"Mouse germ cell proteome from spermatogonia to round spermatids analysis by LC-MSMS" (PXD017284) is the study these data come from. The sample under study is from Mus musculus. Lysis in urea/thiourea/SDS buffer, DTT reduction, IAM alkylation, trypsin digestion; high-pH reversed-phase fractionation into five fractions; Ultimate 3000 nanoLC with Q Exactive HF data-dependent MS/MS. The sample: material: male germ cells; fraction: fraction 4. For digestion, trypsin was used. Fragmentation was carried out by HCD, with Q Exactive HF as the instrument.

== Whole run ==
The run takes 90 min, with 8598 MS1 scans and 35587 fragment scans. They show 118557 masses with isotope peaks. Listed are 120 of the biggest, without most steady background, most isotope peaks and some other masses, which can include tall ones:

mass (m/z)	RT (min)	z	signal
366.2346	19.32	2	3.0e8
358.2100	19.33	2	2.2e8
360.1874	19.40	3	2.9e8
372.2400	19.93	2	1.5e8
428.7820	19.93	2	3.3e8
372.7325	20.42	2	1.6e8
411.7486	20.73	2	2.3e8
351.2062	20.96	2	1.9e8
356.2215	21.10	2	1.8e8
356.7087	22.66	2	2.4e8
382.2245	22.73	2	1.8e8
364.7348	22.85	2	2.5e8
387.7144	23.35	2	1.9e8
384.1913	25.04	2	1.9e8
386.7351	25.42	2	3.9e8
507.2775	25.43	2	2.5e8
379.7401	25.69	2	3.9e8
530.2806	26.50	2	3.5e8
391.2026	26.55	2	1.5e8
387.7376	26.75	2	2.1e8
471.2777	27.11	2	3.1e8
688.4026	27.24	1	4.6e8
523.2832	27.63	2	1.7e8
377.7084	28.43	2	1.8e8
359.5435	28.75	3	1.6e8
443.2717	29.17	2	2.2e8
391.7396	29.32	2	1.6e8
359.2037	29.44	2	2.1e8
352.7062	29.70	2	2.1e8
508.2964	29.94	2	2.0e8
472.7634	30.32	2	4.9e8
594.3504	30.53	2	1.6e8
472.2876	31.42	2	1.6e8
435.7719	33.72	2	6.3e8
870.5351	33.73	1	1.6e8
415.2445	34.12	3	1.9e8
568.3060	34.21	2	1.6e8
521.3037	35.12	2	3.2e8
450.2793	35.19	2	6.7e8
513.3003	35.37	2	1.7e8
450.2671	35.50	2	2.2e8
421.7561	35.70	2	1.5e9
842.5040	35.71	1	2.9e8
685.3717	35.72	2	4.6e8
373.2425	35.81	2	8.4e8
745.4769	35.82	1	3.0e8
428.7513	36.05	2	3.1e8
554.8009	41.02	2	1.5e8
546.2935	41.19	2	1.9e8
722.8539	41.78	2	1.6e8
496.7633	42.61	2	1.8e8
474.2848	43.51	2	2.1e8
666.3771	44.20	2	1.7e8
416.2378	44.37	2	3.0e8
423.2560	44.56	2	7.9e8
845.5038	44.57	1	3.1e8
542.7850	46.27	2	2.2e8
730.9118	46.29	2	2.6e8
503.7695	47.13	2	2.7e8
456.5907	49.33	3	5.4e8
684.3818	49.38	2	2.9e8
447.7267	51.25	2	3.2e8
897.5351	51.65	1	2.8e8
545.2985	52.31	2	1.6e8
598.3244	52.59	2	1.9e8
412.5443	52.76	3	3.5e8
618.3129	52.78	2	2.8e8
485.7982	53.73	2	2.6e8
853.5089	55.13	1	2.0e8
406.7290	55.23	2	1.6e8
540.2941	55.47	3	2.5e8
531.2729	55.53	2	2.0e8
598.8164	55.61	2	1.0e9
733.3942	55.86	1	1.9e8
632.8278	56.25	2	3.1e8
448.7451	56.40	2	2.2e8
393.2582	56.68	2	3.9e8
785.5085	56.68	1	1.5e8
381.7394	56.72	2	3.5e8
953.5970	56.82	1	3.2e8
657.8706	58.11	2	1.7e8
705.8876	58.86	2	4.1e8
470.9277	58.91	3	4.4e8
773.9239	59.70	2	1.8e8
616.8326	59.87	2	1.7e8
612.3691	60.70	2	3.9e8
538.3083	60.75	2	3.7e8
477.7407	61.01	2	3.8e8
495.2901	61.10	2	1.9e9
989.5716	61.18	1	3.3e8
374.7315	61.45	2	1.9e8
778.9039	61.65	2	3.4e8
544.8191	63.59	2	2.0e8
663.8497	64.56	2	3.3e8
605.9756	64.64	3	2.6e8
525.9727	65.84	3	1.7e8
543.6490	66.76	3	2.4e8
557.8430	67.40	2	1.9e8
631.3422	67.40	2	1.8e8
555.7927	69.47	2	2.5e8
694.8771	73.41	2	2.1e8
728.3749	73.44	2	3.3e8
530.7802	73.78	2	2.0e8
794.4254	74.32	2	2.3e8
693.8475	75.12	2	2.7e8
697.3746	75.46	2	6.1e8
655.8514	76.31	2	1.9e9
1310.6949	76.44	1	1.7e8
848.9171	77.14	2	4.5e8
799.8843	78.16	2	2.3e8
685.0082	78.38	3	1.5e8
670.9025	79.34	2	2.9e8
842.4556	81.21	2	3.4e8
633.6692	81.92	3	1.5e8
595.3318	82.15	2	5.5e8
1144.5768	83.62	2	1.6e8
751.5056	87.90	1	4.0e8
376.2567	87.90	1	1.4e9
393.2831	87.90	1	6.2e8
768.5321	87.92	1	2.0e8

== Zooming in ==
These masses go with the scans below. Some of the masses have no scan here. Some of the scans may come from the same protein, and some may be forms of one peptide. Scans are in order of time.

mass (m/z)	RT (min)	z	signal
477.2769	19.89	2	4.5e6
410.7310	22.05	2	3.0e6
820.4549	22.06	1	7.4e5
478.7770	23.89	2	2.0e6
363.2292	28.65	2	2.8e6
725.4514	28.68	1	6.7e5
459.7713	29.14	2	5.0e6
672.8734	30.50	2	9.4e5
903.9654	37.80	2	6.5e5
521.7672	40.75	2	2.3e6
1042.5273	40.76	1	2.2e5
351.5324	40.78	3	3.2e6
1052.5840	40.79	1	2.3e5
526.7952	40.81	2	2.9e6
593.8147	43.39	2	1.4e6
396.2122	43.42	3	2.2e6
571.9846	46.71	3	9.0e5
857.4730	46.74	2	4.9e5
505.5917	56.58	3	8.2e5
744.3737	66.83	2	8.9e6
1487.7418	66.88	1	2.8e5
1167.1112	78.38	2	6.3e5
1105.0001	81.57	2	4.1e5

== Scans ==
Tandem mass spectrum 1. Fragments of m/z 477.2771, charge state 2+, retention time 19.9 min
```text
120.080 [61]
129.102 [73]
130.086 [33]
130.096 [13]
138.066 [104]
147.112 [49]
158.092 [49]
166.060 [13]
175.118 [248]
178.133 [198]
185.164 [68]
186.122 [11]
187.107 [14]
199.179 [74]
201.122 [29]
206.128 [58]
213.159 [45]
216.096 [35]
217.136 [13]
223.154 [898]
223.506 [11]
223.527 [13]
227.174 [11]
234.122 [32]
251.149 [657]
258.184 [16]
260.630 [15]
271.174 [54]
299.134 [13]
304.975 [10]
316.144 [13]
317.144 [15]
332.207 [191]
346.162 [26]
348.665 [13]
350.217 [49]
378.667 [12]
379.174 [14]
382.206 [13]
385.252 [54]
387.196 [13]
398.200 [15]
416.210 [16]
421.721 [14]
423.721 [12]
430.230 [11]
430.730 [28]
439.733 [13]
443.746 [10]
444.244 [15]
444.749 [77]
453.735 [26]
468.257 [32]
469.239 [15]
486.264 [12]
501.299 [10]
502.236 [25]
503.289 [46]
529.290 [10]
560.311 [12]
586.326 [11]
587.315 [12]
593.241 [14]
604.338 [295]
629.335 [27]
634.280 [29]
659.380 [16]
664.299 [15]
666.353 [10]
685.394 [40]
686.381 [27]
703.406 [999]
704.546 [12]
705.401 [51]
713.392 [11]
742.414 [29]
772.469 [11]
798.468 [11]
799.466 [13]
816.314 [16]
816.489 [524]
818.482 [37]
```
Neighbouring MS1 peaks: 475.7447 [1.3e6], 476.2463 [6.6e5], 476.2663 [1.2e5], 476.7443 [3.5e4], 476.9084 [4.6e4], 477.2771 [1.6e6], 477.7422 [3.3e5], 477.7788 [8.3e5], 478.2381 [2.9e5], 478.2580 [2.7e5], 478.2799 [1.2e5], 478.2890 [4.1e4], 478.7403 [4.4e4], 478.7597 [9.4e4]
Interpreted peaks:
175.118	y1
503.289	y4
604.338	y5
703.406	y6
816.489	y7
251.149	b2
350.217	b3
666.353	b6
158.092	y1-NH3
271.174	y2-NH3
486.264	y4-NH3
586.326	y5-H2O
587.315	y5-NH3
685.394	y6-H2O
686.381	y6-NH3
799.466	y7-NH3
332.207	b3-H2O
223.154	a2
185.164	internal LV-CO
201.122	internal VT
213.159	internal LV
216.096	internal SQ
299.134	internal TSQ-H2O
317.144	internal TSQ
416.210	internal VTSQ
430.230	internal TSQI
Suggested sequence: HLVTSQIR (0.99)
Source protein: HAUS augmin-like complex, subunit 6 (Haus6, Q6NV99)

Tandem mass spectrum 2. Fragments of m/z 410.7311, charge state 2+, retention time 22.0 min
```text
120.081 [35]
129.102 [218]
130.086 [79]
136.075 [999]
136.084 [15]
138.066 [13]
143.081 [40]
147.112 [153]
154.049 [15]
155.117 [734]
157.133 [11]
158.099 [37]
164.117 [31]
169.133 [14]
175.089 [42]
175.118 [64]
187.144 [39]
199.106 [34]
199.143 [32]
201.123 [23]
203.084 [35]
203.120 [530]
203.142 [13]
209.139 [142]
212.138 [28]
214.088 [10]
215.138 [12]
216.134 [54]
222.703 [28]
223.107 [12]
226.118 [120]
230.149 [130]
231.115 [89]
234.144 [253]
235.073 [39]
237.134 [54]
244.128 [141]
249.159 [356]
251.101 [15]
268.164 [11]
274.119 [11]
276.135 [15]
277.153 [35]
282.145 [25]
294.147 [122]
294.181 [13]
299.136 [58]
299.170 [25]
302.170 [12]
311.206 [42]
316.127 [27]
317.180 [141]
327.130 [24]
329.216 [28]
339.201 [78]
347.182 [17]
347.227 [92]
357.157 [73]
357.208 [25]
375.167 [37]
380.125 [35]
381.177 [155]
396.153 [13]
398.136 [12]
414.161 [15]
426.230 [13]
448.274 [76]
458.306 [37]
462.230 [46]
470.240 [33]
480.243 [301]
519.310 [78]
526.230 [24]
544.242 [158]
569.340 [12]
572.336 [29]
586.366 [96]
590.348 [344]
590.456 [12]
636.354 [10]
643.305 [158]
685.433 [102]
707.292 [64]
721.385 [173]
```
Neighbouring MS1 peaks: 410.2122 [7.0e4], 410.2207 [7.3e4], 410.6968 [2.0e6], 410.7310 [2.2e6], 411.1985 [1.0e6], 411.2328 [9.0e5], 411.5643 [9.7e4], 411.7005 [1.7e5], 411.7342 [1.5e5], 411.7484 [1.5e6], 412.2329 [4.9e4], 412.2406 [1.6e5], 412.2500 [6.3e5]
Interpreted peaks:
147.112	y1
234.144	y2
347.227	y3
448.274	y4
519.310	y5
590.348	y6
721.385	y7
231.115	b2
129.102	y1-H2O
130.086	y1-NH3
216.134	y2-H2O
329.216	y3-H2O
572.336	y6-H2O
203.120	a2
226.118	internal AAT-H2O
244.128	internal AAT
274.119	internal MAA
302.170	internal TIS
357.208	internal AATI
375.167	internal MAAT
Suggested sequence: VMAATISK (0.99)
Source protein: Mitogen-activated protein kinase kinase kinase 15 (Map3k15, A2AQW0)

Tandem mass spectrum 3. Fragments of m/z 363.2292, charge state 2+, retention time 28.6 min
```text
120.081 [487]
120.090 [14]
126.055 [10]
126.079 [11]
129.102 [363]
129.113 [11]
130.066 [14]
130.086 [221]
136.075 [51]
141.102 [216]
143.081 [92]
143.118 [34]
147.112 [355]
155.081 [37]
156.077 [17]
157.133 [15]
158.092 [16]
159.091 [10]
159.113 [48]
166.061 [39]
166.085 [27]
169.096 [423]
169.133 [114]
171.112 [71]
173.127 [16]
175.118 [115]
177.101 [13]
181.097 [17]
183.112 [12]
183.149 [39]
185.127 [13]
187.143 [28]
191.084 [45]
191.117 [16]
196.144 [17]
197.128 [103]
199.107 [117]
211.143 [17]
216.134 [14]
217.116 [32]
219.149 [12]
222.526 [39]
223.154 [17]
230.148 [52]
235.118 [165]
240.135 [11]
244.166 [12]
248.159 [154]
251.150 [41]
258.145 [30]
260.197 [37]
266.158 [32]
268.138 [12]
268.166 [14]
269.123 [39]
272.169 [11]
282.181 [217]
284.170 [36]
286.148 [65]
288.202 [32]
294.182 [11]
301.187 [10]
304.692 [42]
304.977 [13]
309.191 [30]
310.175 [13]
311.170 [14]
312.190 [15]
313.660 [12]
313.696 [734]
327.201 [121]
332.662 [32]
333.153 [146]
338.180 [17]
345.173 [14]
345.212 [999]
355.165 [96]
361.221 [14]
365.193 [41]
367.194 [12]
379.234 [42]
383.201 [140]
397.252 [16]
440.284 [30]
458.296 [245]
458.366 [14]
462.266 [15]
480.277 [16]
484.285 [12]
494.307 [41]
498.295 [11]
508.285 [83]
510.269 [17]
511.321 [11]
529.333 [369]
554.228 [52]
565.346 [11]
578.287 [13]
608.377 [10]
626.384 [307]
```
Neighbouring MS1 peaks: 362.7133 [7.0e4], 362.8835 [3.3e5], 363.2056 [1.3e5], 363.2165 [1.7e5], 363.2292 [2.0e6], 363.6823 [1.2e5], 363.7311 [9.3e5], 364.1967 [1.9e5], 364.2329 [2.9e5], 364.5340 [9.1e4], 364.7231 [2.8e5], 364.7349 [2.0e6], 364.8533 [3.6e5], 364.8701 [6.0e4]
Interpreted peaks:
147.112	y1
248.159	y2
345.212	y3
458.296	y4
529.333	y5
626.384	y6
313.696	y6²⁺
197.128	b2
268.166	b3
129.102	y1-H2O
130.086	y1-NH3
230.148	y2-H2O
327.201	y3-H2O
440.284	y4-H2O
511.321	y5-H2O
608.377	y6-H2O
304.692	y6-H2O²⁺
169.133	a2
141.102	internal PA-CO
157.133	internal AL-CO
169.096	internal PA
171.112	internal PT-CO
181.097	internal PT-H2O
183.149	internal LP-CO
185.127	internal AL
199.107	internal PT
211.143	internal LP
282.181	internal PAL
294.182	internal LPT-H2O
312.190	internal LPT
379.234	internal PALP
480.277	internal PALPT
Suggested sequence: VPALPTK (0.99)
Source protein: G2/mitotic-specific cyclin-B2 (Ccnb2, P30276)

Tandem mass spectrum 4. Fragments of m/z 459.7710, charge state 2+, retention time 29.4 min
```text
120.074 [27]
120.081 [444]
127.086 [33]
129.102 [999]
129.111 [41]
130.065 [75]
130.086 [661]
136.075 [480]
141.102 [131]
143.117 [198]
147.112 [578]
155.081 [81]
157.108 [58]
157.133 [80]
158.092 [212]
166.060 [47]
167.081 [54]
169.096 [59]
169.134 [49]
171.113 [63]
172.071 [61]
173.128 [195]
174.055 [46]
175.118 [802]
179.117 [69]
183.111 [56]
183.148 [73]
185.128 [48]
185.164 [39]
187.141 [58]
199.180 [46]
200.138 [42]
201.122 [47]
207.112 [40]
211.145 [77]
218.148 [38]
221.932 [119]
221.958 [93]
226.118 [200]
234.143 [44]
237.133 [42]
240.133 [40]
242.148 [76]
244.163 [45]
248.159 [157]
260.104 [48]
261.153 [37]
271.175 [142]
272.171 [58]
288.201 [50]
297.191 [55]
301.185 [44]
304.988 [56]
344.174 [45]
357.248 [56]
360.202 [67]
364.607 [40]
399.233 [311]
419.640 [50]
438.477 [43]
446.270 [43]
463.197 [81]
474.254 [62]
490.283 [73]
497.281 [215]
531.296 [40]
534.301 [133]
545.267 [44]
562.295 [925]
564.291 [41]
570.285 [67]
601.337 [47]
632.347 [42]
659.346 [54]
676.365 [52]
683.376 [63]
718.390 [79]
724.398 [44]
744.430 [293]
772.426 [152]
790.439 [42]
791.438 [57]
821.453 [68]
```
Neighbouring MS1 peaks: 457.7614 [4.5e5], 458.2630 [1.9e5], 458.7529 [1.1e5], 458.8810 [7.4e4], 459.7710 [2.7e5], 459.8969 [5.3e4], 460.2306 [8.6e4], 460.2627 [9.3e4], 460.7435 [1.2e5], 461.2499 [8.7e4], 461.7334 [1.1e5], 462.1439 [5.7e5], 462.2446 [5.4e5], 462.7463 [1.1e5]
Interpreted peaks: nothing assigned
Suggested sequence: unidentified

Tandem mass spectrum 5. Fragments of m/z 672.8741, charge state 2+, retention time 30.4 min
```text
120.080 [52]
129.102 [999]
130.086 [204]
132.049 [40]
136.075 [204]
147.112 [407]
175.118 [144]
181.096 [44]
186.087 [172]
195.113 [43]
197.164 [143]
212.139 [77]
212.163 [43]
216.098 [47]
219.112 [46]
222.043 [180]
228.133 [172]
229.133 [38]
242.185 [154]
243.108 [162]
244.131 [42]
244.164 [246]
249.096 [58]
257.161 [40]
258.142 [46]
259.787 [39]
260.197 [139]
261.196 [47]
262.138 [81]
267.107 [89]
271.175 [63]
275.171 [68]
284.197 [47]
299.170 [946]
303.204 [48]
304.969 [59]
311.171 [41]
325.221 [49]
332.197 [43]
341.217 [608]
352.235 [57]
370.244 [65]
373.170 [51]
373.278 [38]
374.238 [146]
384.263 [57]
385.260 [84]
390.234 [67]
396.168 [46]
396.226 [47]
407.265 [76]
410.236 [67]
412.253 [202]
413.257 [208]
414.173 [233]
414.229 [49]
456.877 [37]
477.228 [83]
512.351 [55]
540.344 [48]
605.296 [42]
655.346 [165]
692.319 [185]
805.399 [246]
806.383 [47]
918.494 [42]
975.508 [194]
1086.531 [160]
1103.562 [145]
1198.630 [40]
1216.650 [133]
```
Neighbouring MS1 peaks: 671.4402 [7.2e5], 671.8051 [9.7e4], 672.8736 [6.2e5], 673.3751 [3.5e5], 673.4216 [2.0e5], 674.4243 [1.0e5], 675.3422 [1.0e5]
Interpreted peaks:
147.112	y1
262.138	y2
477.228	y4
692.319	y6
805.399	y7
918.494	y8
975.508	y9
1103.562	y10
1216.650	y11
242.185	b2
370.244	b3
540.344	b5
1198.630	b11
129.102	y1-H2O
130.086	y1-NH3
244.131	y2-H2O
373.170	y3-NH3
1086.531	y10-NH3
352.235	b3-H2O
410.236	b4-NH3
512.351	a5
284.197	internal GIL
299.170	internal LQG
412.253	internal LQGI
Suggested sequence: KLQGILSQSQDK (0.99)
Source protein: Golgin subfamily A member 4 (Golga4, Q91VW5)

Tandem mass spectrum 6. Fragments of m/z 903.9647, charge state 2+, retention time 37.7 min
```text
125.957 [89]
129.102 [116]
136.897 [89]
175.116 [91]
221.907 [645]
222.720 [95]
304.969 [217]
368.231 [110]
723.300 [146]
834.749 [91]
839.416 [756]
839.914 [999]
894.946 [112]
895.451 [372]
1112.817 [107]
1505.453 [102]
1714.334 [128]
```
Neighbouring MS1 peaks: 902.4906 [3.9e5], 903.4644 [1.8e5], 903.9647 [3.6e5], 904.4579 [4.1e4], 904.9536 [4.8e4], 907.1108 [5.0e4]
Interpreted peaks: nothing assigned
Suggested sequence: none found

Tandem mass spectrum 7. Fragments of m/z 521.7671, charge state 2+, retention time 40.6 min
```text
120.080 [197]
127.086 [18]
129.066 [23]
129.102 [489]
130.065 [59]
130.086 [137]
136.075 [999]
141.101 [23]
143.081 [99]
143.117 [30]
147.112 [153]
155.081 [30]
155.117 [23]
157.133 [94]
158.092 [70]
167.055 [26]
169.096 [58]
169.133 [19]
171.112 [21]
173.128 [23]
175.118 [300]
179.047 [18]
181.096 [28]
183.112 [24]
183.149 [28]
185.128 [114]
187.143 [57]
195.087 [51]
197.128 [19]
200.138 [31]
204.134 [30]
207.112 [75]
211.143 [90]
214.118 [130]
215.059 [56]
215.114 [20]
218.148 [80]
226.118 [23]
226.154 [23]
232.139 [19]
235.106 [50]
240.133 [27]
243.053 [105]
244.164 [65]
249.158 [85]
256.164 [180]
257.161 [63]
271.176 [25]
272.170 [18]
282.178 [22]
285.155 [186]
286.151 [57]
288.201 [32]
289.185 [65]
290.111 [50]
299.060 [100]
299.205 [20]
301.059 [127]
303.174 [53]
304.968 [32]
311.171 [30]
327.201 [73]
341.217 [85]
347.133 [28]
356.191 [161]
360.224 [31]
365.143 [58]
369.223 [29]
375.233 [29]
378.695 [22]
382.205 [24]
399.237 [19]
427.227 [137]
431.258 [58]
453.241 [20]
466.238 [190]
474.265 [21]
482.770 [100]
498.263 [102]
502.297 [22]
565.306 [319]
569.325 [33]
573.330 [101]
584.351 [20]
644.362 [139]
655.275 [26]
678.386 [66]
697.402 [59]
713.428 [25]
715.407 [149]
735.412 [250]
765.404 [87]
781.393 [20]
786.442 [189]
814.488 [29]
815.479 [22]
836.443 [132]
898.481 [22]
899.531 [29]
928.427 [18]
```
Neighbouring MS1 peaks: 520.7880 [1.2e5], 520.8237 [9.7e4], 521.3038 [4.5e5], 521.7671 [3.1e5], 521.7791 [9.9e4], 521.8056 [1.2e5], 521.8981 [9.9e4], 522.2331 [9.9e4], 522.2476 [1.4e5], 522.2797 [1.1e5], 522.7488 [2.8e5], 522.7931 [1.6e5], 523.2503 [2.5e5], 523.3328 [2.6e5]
Interpreted peaks:
175.118	y1
232.139	y2
303.174	y3
466.238	y4
565.306	y5
678.386	y6
735.412	y7
898.481	y8
365.143	b4
158.092	y1-NH3
215.114	y2-NH3
286.151	y3-NH3
290.111	b3-H2O
347.133	b4-H2O
136.075	imm Y
Suggested sequence: GSYGIVYAGR (0.99)
Source protein: Mitogen-activated protein kinase kinase kinase 15 (Map3k15, A2AQW0)

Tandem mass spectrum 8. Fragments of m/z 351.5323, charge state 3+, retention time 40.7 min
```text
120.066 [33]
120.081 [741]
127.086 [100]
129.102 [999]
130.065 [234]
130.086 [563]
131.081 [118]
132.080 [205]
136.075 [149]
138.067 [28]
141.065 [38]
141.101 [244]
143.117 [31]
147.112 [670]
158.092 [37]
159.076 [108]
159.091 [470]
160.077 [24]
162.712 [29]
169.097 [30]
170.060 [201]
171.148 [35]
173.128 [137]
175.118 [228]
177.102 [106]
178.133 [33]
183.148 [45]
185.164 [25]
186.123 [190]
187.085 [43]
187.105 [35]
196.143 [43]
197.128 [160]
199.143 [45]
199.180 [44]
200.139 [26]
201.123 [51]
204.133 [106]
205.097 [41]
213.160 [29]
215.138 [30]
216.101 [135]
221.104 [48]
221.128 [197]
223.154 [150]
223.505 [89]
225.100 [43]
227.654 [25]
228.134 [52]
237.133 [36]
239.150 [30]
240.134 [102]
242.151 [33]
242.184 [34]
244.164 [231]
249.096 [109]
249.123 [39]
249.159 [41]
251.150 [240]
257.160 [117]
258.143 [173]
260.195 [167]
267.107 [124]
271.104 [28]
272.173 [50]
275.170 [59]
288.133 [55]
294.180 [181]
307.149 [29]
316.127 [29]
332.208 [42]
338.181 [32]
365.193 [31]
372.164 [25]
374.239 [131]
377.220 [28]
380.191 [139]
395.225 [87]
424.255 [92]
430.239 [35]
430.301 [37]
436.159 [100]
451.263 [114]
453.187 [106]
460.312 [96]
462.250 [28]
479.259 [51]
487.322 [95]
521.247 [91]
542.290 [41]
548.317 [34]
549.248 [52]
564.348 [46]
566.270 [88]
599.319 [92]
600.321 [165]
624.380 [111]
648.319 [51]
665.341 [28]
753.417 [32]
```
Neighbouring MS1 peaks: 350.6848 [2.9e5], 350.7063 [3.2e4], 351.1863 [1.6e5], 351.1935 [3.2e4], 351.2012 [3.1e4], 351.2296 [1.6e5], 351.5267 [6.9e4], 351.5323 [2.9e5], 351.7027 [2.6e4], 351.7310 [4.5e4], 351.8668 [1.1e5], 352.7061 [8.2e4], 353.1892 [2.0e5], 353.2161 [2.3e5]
Interpreted peaks:
147.112	y1
275.170	y2
374.239	y3
487.322	y4
244.164	y4²⁺
624.380	y5
753.417	y6
566.270	b4
129.102	y1-H2O
130.086	y1-NH3
257.160	y2-H2O
258.143	y2-NH3
272.173	a2
380.191	internal EHL
453.187	internal WEH
479.259	internal EHLV
159.091	imm W
Suggested sequence: LWEHLVQK (0.98)
Source protein: Mitogen-activated protein kinase kinase kinase 15 (Map3k15, A2AQW0)

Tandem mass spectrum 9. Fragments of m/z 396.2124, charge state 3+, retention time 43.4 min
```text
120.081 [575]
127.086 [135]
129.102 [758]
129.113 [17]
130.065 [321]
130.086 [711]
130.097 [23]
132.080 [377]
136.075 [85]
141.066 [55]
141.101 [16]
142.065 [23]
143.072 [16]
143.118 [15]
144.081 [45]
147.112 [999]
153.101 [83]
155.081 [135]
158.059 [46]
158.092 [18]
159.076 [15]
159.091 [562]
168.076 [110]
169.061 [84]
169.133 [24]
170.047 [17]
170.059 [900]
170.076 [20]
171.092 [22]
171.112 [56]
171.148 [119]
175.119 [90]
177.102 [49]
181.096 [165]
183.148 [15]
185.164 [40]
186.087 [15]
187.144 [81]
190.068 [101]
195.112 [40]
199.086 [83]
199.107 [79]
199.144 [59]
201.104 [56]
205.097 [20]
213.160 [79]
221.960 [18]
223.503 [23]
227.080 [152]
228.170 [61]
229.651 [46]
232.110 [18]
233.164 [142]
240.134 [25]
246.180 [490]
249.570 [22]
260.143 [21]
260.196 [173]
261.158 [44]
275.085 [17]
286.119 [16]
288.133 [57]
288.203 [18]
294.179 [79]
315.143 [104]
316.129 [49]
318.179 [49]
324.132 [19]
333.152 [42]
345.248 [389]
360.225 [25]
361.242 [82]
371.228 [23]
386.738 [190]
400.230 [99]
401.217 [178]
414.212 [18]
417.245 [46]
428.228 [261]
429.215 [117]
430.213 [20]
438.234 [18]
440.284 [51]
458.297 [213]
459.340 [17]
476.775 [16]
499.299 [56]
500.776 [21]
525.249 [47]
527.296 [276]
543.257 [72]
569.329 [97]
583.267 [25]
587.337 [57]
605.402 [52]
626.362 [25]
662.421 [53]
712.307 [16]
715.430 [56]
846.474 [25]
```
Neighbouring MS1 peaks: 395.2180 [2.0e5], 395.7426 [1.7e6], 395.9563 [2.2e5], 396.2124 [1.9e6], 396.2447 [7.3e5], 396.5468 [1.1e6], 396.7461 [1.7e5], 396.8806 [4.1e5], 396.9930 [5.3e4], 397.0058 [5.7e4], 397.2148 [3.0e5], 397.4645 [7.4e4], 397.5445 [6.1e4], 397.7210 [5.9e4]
Interpreted peaks:
147.112	y1
260.196	y2
361.242	y3
458.297	y4
229.651	y4²⁺
587.337	y5
715.430	y6
846.474	y7
500.776	y9²⁺
129.102	y1-H2O
130.086	y1-NH3
440.284	y4-H2O
569.329	y5-H2O
583.267	b5-NH3
712.307	b6-NH3
286.119	internal GPM
414.212	internal GPMK
159.091	imm W
Suggested sequence: WGPMKEPTIK (0.99)
Source protein: Mitogen-activated protein kinase kinase kinase 15 (Map3k15, A2AQW0)

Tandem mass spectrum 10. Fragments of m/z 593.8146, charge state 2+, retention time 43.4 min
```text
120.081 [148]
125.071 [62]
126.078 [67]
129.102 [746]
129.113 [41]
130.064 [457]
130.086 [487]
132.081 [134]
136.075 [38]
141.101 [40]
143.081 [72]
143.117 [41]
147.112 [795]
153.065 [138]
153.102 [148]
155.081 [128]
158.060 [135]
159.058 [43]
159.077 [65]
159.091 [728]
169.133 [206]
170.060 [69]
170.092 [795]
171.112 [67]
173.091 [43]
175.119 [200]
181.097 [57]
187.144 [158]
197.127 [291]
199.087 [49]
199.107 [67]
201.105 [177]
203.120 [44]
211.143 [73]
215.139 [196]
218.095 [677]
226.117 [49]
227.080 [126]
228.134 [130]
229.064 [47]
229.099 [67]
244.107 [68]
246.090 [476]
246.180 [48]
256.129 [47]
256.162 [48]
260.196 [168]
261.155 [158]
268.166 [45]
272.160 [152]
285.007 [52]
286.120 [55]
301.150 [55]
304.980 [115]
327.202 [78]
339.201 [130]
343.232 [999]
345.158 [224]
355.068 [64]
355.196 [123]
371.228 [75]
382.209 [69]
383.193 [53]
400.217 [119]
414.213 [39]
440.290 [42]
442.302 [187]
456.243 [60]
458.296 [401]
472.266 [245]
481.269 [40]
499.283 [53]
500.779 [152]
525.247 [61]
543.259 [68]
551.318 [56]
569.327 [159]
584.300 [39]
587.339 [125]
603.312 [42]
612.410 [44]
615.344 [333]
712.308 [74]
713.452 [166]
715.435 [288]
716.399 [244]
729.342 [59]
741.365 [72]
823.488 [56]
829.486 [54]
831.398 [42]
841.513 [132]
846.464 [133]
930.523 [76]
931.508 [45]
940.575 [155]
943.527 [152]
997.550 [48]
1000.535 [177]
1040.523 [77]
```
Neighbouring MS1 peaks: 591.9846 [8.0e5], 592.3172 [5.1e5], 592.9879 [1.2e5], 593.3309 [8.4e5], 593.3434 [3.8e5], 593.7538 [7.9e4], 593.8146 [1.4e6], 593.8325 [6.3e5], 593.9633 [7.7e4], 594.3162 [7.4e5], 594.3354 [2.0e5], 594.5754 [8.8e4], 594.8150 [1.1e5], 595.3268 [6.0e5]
The same neutral mass as scan 9, in a different charge state and at about the same time. The peaks in common include that scan's y1, y2, y4, y5, y6, y7 and y9²⁺.
Interpreted peaks:
147.112	y1
260.196	y2
458.296	y4
587.339	y5
715.435	y6
846.464	y7
943.527	y8
472.266	y8²⁺
1000.535	y9
500.779	y9²⁺
244.107	b2
729.342	b6
1040.523	b9
129.102	y1-H2O
130.086	y1-NH3
343.232	y3-H2O
440.290	y4-H2O
569.327	y5-H2O
712.308	b6-NH3
286.120	internal GPM
355.196	internal KEP
414.213	internal GPMK
456.243	internal KEPT
159.091	imm W
Suggested sequence: WGPMKEPTIK (0.99)
Source protein: Mitogen-activated protein kinase kinase kinase 15 (Map3k15, A2AQW0)
Likely interfering peptide: NMVQTAVVPVK, 2+, precursor 593.33. Ions: b2 246.090, y2 246.180, b3 345.158, y4 442.302, y6 612.410, y7 713.452, y8 841.513, y9 940.575

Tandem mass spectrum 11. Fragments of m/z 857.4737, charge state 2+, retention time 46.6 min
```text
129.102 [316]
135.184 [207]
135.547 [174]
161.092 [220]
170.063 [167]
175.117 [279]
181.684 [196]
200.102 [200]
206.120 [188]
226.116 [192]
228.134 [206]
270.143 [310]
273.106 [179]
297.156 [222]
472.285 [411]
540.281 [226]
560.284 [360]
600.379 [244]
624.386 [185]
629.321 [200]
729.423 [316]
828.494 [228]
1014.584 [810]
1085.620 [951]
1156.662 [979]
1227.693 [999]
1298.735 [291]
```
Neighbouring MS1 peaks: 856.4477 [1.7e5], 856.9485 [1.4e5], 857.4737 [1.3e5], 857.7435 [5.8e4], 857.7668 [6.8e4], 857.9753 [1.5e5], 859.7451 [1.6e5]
Interpreted peaks:
175.117	y1
472.285	y4
600.379	y5
729.423	y6
828.494	y7
1014.584	y9
1085.620	y10
1156.662	y11
1227.693	y12
1298.735	y13
629.321	b7
270.143	b3-H2O
540.281	b6-H2O
161.092	a2
200.102	internal QA
228.134	internal VQ
Suggested sequence: TSVQAAAASVVEKPVTR (0.99)
Source protein: Msx2-interacting protein (Spen, Q62504)

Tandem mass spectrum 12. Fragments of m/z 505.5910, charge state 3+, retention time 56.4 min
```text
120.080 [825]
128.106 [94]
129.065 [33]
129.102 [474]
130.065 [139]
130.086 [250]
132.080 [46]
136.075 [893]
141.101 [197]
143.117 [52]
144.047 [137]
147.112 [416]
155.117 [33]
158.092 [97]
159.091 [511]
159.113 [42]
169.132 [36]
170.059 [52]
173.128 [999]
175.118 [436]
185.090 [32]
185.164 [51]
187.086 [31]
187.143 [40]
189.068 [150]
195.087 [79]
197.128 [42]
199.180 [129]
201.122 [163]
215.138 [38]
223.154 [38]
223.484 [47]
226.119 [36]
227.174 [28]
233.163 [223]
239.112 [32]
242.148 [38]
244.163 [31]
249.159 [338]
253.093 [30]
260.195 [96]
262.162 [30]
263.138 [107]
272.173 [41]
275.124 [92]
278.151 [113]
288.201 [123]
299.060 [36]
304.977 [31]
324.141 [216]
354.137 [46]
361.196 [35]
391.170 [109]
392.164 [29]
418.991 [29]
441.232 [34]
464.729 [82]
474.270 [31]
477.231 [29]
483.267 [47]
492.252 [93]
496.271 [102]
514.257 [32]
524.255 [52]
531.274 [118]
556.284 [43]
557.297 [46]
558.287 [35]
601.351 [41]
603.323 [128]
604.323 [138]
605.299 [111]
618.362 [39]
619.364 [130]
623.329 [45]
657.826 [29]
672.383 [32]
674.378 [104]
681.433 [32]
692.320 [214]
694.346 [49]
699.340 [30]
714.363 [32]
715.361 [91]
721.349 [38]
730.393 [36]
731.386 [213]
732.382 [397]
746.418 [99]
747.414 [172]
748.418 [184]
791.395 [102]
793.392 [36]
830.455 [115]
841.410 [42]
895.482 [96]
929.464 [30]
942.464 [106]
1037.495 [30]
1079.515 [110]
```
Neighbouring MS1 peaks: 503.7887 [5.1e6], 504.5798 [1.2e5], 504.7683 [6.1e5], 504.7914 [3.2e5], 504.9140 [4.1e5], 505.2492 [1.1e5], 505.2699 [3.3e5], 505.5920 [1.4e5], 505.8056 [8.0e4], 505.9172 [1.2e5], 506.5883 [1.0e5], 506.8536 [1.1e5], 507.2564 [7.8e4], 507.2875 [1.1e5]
Interpreted peaks:
147.112	y1
278.151	y2
605.299	y5
692.320	y6
791.395	y7
464.729	y8²⁺
657.826	y11²⁺
201.122	b2
129.102	y1-H2O
130.086	y1-NH3
173.128	a2
524.255	internal SLWH
159.091	imm W
Suggested sequence: TVSLWHVSPTEMK (0.99)
Source protein: Mitogen-activated protein kinase kinase kinase 15 (Map3k15, A2AQW0)

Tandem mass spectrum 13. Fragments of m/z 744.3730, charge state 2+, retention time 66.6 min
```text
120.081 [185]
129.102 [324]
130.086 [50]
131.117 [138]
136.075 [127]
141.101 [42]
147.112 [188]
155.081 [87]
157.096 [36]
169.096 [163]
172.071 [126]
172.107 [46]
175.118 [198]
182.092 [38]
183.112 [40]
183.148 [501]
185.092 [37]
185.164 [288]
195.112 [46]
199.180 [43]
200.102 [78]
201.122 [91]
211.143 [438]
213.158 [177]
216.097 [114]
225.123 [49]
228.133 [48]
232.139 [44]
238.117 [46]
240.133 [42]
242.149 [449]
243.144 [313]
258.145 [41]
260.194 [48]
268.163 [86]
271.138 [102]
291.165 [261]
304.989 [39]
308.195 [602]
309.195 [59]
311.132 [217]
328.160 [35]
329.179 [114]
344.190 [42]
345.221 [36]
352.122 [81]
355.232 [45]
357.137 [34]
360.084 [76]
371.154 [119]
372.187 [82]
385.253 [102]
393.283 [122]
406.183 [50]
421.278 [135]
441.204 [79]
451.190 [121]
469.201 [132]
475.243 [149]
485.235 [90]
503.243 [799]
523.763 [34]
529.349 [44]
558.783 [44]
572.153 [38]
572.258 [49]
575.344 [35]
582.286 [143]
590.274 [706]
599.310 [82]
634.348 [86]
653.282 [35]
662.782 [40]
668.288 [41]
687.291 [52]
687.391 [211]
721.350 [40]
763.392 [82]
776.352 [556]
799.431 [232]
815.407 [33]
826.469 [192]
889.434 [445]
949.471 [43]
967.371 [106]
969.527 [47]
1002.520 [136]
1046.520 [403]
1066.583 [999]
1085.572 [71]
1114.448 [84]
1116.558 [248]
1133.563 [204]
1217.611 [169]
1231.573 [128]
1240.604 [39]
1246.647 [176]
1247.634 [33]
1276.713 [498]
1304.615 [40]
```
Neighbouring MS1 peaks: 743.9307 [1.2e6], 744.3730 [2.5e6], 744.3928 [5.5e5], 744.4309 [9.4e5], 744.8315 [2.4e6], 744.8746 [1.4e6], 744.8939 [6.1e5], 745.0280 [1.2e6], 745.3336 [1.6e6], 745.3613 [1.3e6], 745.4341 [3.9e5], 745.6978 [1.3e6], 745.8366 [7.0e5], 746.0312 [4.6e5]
Interpreted peaks:
147.112	y1
291.165	y3
503.243	y5
590.274	y6
776.352	y7
889.434	y8
1002.520	y9
1116.558	y10
558.783	y10²⁺
1217.611	y11
172.071	b3
271.138	b4
372.187	b5
599.310	b7
129.102	y1-H2O
130.086	y1-NH3
485.235	y5-H2O
572.258	y6-H2O
469.201	b6-NH3
582.286	b7-NH3
243.144	a4
344.190	a5
240.133	internal GVT-H2O
258.145	internal GVT
329.179	internal TNL
357.137	internal SPDG
Suggested sequence: GGGVTNLLWSPDGSK (0.99)
Source protein: Aladin (Aaas, P58742)
Likely interfering peptide: LPPIPAVPTSEPLR, 2+, precursor 743.93. Ions: y1 175.118, b2 211.143, b3 308.195, y3 385.253, b4 421.278, y7 799.431, y9 969.527, y10 1066.583, y12 1276.713

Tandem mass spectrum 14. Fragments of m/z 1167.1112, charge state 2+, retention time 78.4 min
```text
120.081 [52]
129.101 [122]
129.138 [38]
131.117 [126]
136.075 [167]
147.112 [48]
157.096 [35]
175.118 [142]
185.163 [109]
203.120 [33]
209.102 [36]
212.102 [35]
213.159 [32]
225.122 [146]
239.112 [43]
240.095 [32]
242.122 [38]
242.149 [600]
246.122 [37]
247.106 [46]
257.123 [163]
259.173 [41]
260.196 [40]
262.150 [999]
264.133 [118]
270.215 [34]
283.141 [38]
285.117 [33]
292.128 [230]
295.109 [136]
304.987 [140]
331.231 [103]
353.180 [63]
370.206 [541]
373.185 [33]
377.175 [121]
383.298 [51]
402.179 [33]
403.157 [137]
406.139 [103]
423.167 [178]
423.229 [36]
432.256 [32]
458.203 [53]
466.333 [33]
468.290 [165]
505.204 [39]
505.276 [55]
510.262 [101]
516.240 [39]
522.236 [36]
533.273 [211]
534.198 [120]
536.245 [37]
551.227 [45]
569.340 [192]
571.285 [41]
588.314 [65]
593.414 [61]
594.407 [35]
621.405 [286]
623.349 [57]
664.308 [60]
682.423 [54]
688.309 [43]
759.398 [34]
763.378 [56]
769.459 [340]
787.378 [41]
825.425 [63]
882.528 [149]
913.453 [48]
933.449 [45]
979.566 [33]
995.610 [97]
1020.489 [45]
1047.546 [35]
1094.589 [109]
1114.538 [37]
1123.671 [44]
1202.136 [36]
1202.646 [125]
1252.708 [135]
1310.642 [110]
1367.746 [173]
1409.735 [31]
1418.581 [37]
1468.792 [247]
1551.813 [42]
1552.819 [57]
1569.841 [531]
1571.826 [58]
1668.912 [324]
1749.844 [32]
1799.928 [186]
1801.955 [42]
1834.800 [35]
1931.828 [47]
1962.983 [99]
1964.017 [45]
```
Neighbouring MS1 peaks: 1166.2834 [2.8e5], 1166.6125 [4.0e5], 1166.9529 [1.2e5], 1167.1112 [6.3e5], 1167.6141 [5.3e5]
Interpreted peaks:
147.112	y1
260.196	y2
331.231	y3
468.290	y4
569.340	y5
682.423	y6
769.459	y7
882.528	y8
995.610	y9
1123.671	y10
1252.708	y11
1367.746	y12
1468.792	y13
1569.841	y14
1668.912	y15
1799.928	y16
1962.983	y17
242.149	b2
370.206	b3
533.273	b4
664.308	b5
763.378	b6
129.101	y1-H2O
1551.813	y14-H2O
1552.819	y14-NH3
225.122	b2-NH3
353.180	b3-NH3
516.240	b4-NH3
505.276	a4
209.102	internal HA
239.112	internal TH
257.123	internal QQ
264.133	internal QY-CO
292.128	internal QY
295.109	internal YM
423.167	internal QYM
423.229	internal LTHA
522.236	internal QYMV
551.227	internal QQYM
136.075	imm Y
Suggested sequence: LQQYMVTTDEQLISLTHAIK isolated at M+1 (0.99)
Source protein: Spindle and centriole-associated protein 1 (Spice1, Q8C804)

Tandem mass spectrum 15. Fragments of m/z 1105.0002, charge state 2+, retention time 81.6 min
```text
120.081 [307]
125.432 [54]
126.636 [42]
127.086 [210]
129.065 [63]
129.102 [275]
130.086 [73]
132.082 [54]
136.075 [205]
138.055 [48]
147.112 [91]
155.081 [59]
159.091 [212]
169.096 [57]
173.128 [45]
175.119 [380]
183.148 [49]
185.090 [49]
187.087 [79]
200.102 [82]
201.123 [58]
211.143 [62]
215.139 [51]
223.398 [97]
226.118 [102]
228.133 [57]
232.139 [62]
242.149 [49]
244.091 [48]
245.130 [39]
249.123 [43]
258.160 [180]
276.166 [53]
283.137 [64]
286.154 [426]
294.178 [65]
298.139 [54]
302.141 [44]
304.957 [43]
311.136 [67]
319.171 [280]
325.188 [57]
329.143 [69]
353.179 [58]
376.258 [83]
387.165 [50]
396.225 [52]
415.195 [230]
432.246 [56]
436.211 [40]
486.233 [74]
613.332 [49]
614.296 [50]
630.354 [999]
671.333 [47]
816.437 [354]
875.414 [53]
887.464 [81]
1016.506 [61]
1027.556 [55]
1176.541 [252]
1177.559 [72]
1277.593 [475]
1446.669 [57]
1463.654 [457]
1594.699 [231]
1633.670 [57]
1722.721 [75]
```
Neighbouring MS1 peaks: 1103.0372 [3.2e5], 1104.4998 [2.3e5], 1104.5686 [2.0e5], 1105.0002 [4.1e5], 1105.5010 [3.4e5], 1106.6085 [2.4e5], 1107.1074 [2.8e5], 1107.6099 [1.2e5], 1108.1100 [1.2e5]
Interpreted peaks:
175.119	y1
232.139	y2
319.171	y3
630.354	y6
816.437	y7
887.464	y8
1016.506	y9
1176.541	y10
1277.593	y11
1463.654	y12
1594.699	y13
286.154	b2
415.195	b3
486.233	b4
614.296	b5
302.141	y3-NH3
613.332	y6-NH3
258.160	a2
173.128	internal LS-CO
200.102	internal AQ
201.123	internal LS
215.139	internal TL
311.136	internal EAQ-H2O
329.143	internal EAQ
387.165	internal WEA
159.091	imm W
Suggested sequence: VWEAQMWTC[Carbamidomethyl]EAWPTLSGR isolated at M+1 (0.99)
Source protein: Aladin (Aaas, P58742)

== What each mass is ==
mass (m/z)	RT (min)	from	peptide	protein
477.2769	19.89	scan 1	HLVTSQIR	Haus6
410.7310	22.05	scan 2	VMAATISK	Map3k15
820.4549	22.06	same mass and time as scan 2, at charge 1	VMAATISK	Map3k15
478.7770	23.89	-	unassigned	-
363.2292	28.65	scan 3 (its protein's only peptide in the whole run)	VPALPTK	Ccnb2 (rests on one peptide)
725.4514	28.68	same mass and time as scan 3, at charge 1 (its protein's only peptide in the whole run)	VPALPTK	Ccnb2 (rests on one peptide)
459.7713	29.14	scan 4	unassigned	-
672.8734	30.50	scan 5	KLQGILSQSQDK	Golga4
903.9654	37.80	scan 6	unassigned	-
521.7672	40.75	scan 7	GSYGIVYAGR	Map3k15
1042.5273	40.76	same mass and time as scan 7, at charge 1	GSYGIVYAGR	Map3k15
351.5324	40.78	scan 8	LWEHLVQK	Map3k15
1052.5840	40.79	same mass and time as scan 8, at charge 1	LWEHLVQK	Map3k15
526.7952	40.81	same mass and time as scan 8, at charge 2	LWEHLVQK	Map3k15
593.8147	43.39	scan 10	WGPMKEPTIK	Map3k15
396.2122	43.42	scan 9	WGPMKEPTIK	Map3k15
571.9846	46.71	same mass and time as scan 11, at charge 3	TSVQAAAASVVEKPVTR	Spen
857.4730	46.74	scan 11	TSVQAAAASVVEKPVTR	Spen
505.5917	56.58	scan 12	TVSLWHVSPTEMK	Map3k15
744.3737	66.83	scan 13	GGGVTNLLWSPDGSK	Aaas
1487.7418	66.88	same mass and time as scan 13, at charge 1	GGGVTNLLWSPDGSK	Aaas
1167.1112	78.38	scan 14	LQQYMVTTDEQLISLTHAIK isolated at M+1	Spice1
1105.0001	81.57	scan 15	VWEAQMWTC[Carbamidomethyl]EAWPTLSGR isolated at M+1	Aaas

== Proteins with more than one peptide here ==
- Scans 2, 7, 8, 9, 10 and 12: 5 peptides of Mitogen-activated protein kinase kinase kinase 15 (Map3k15, A2AQW0). These scans cover residues 559-571, 665-674, 746-755, 1072-1079 and 1212-1219 of its 1331 residues.
- Scans 13 and 15: 2 peptides of Aladin (Aaas, P58742). These scans cover residues 287-301 and 313-330 of its 546 residues.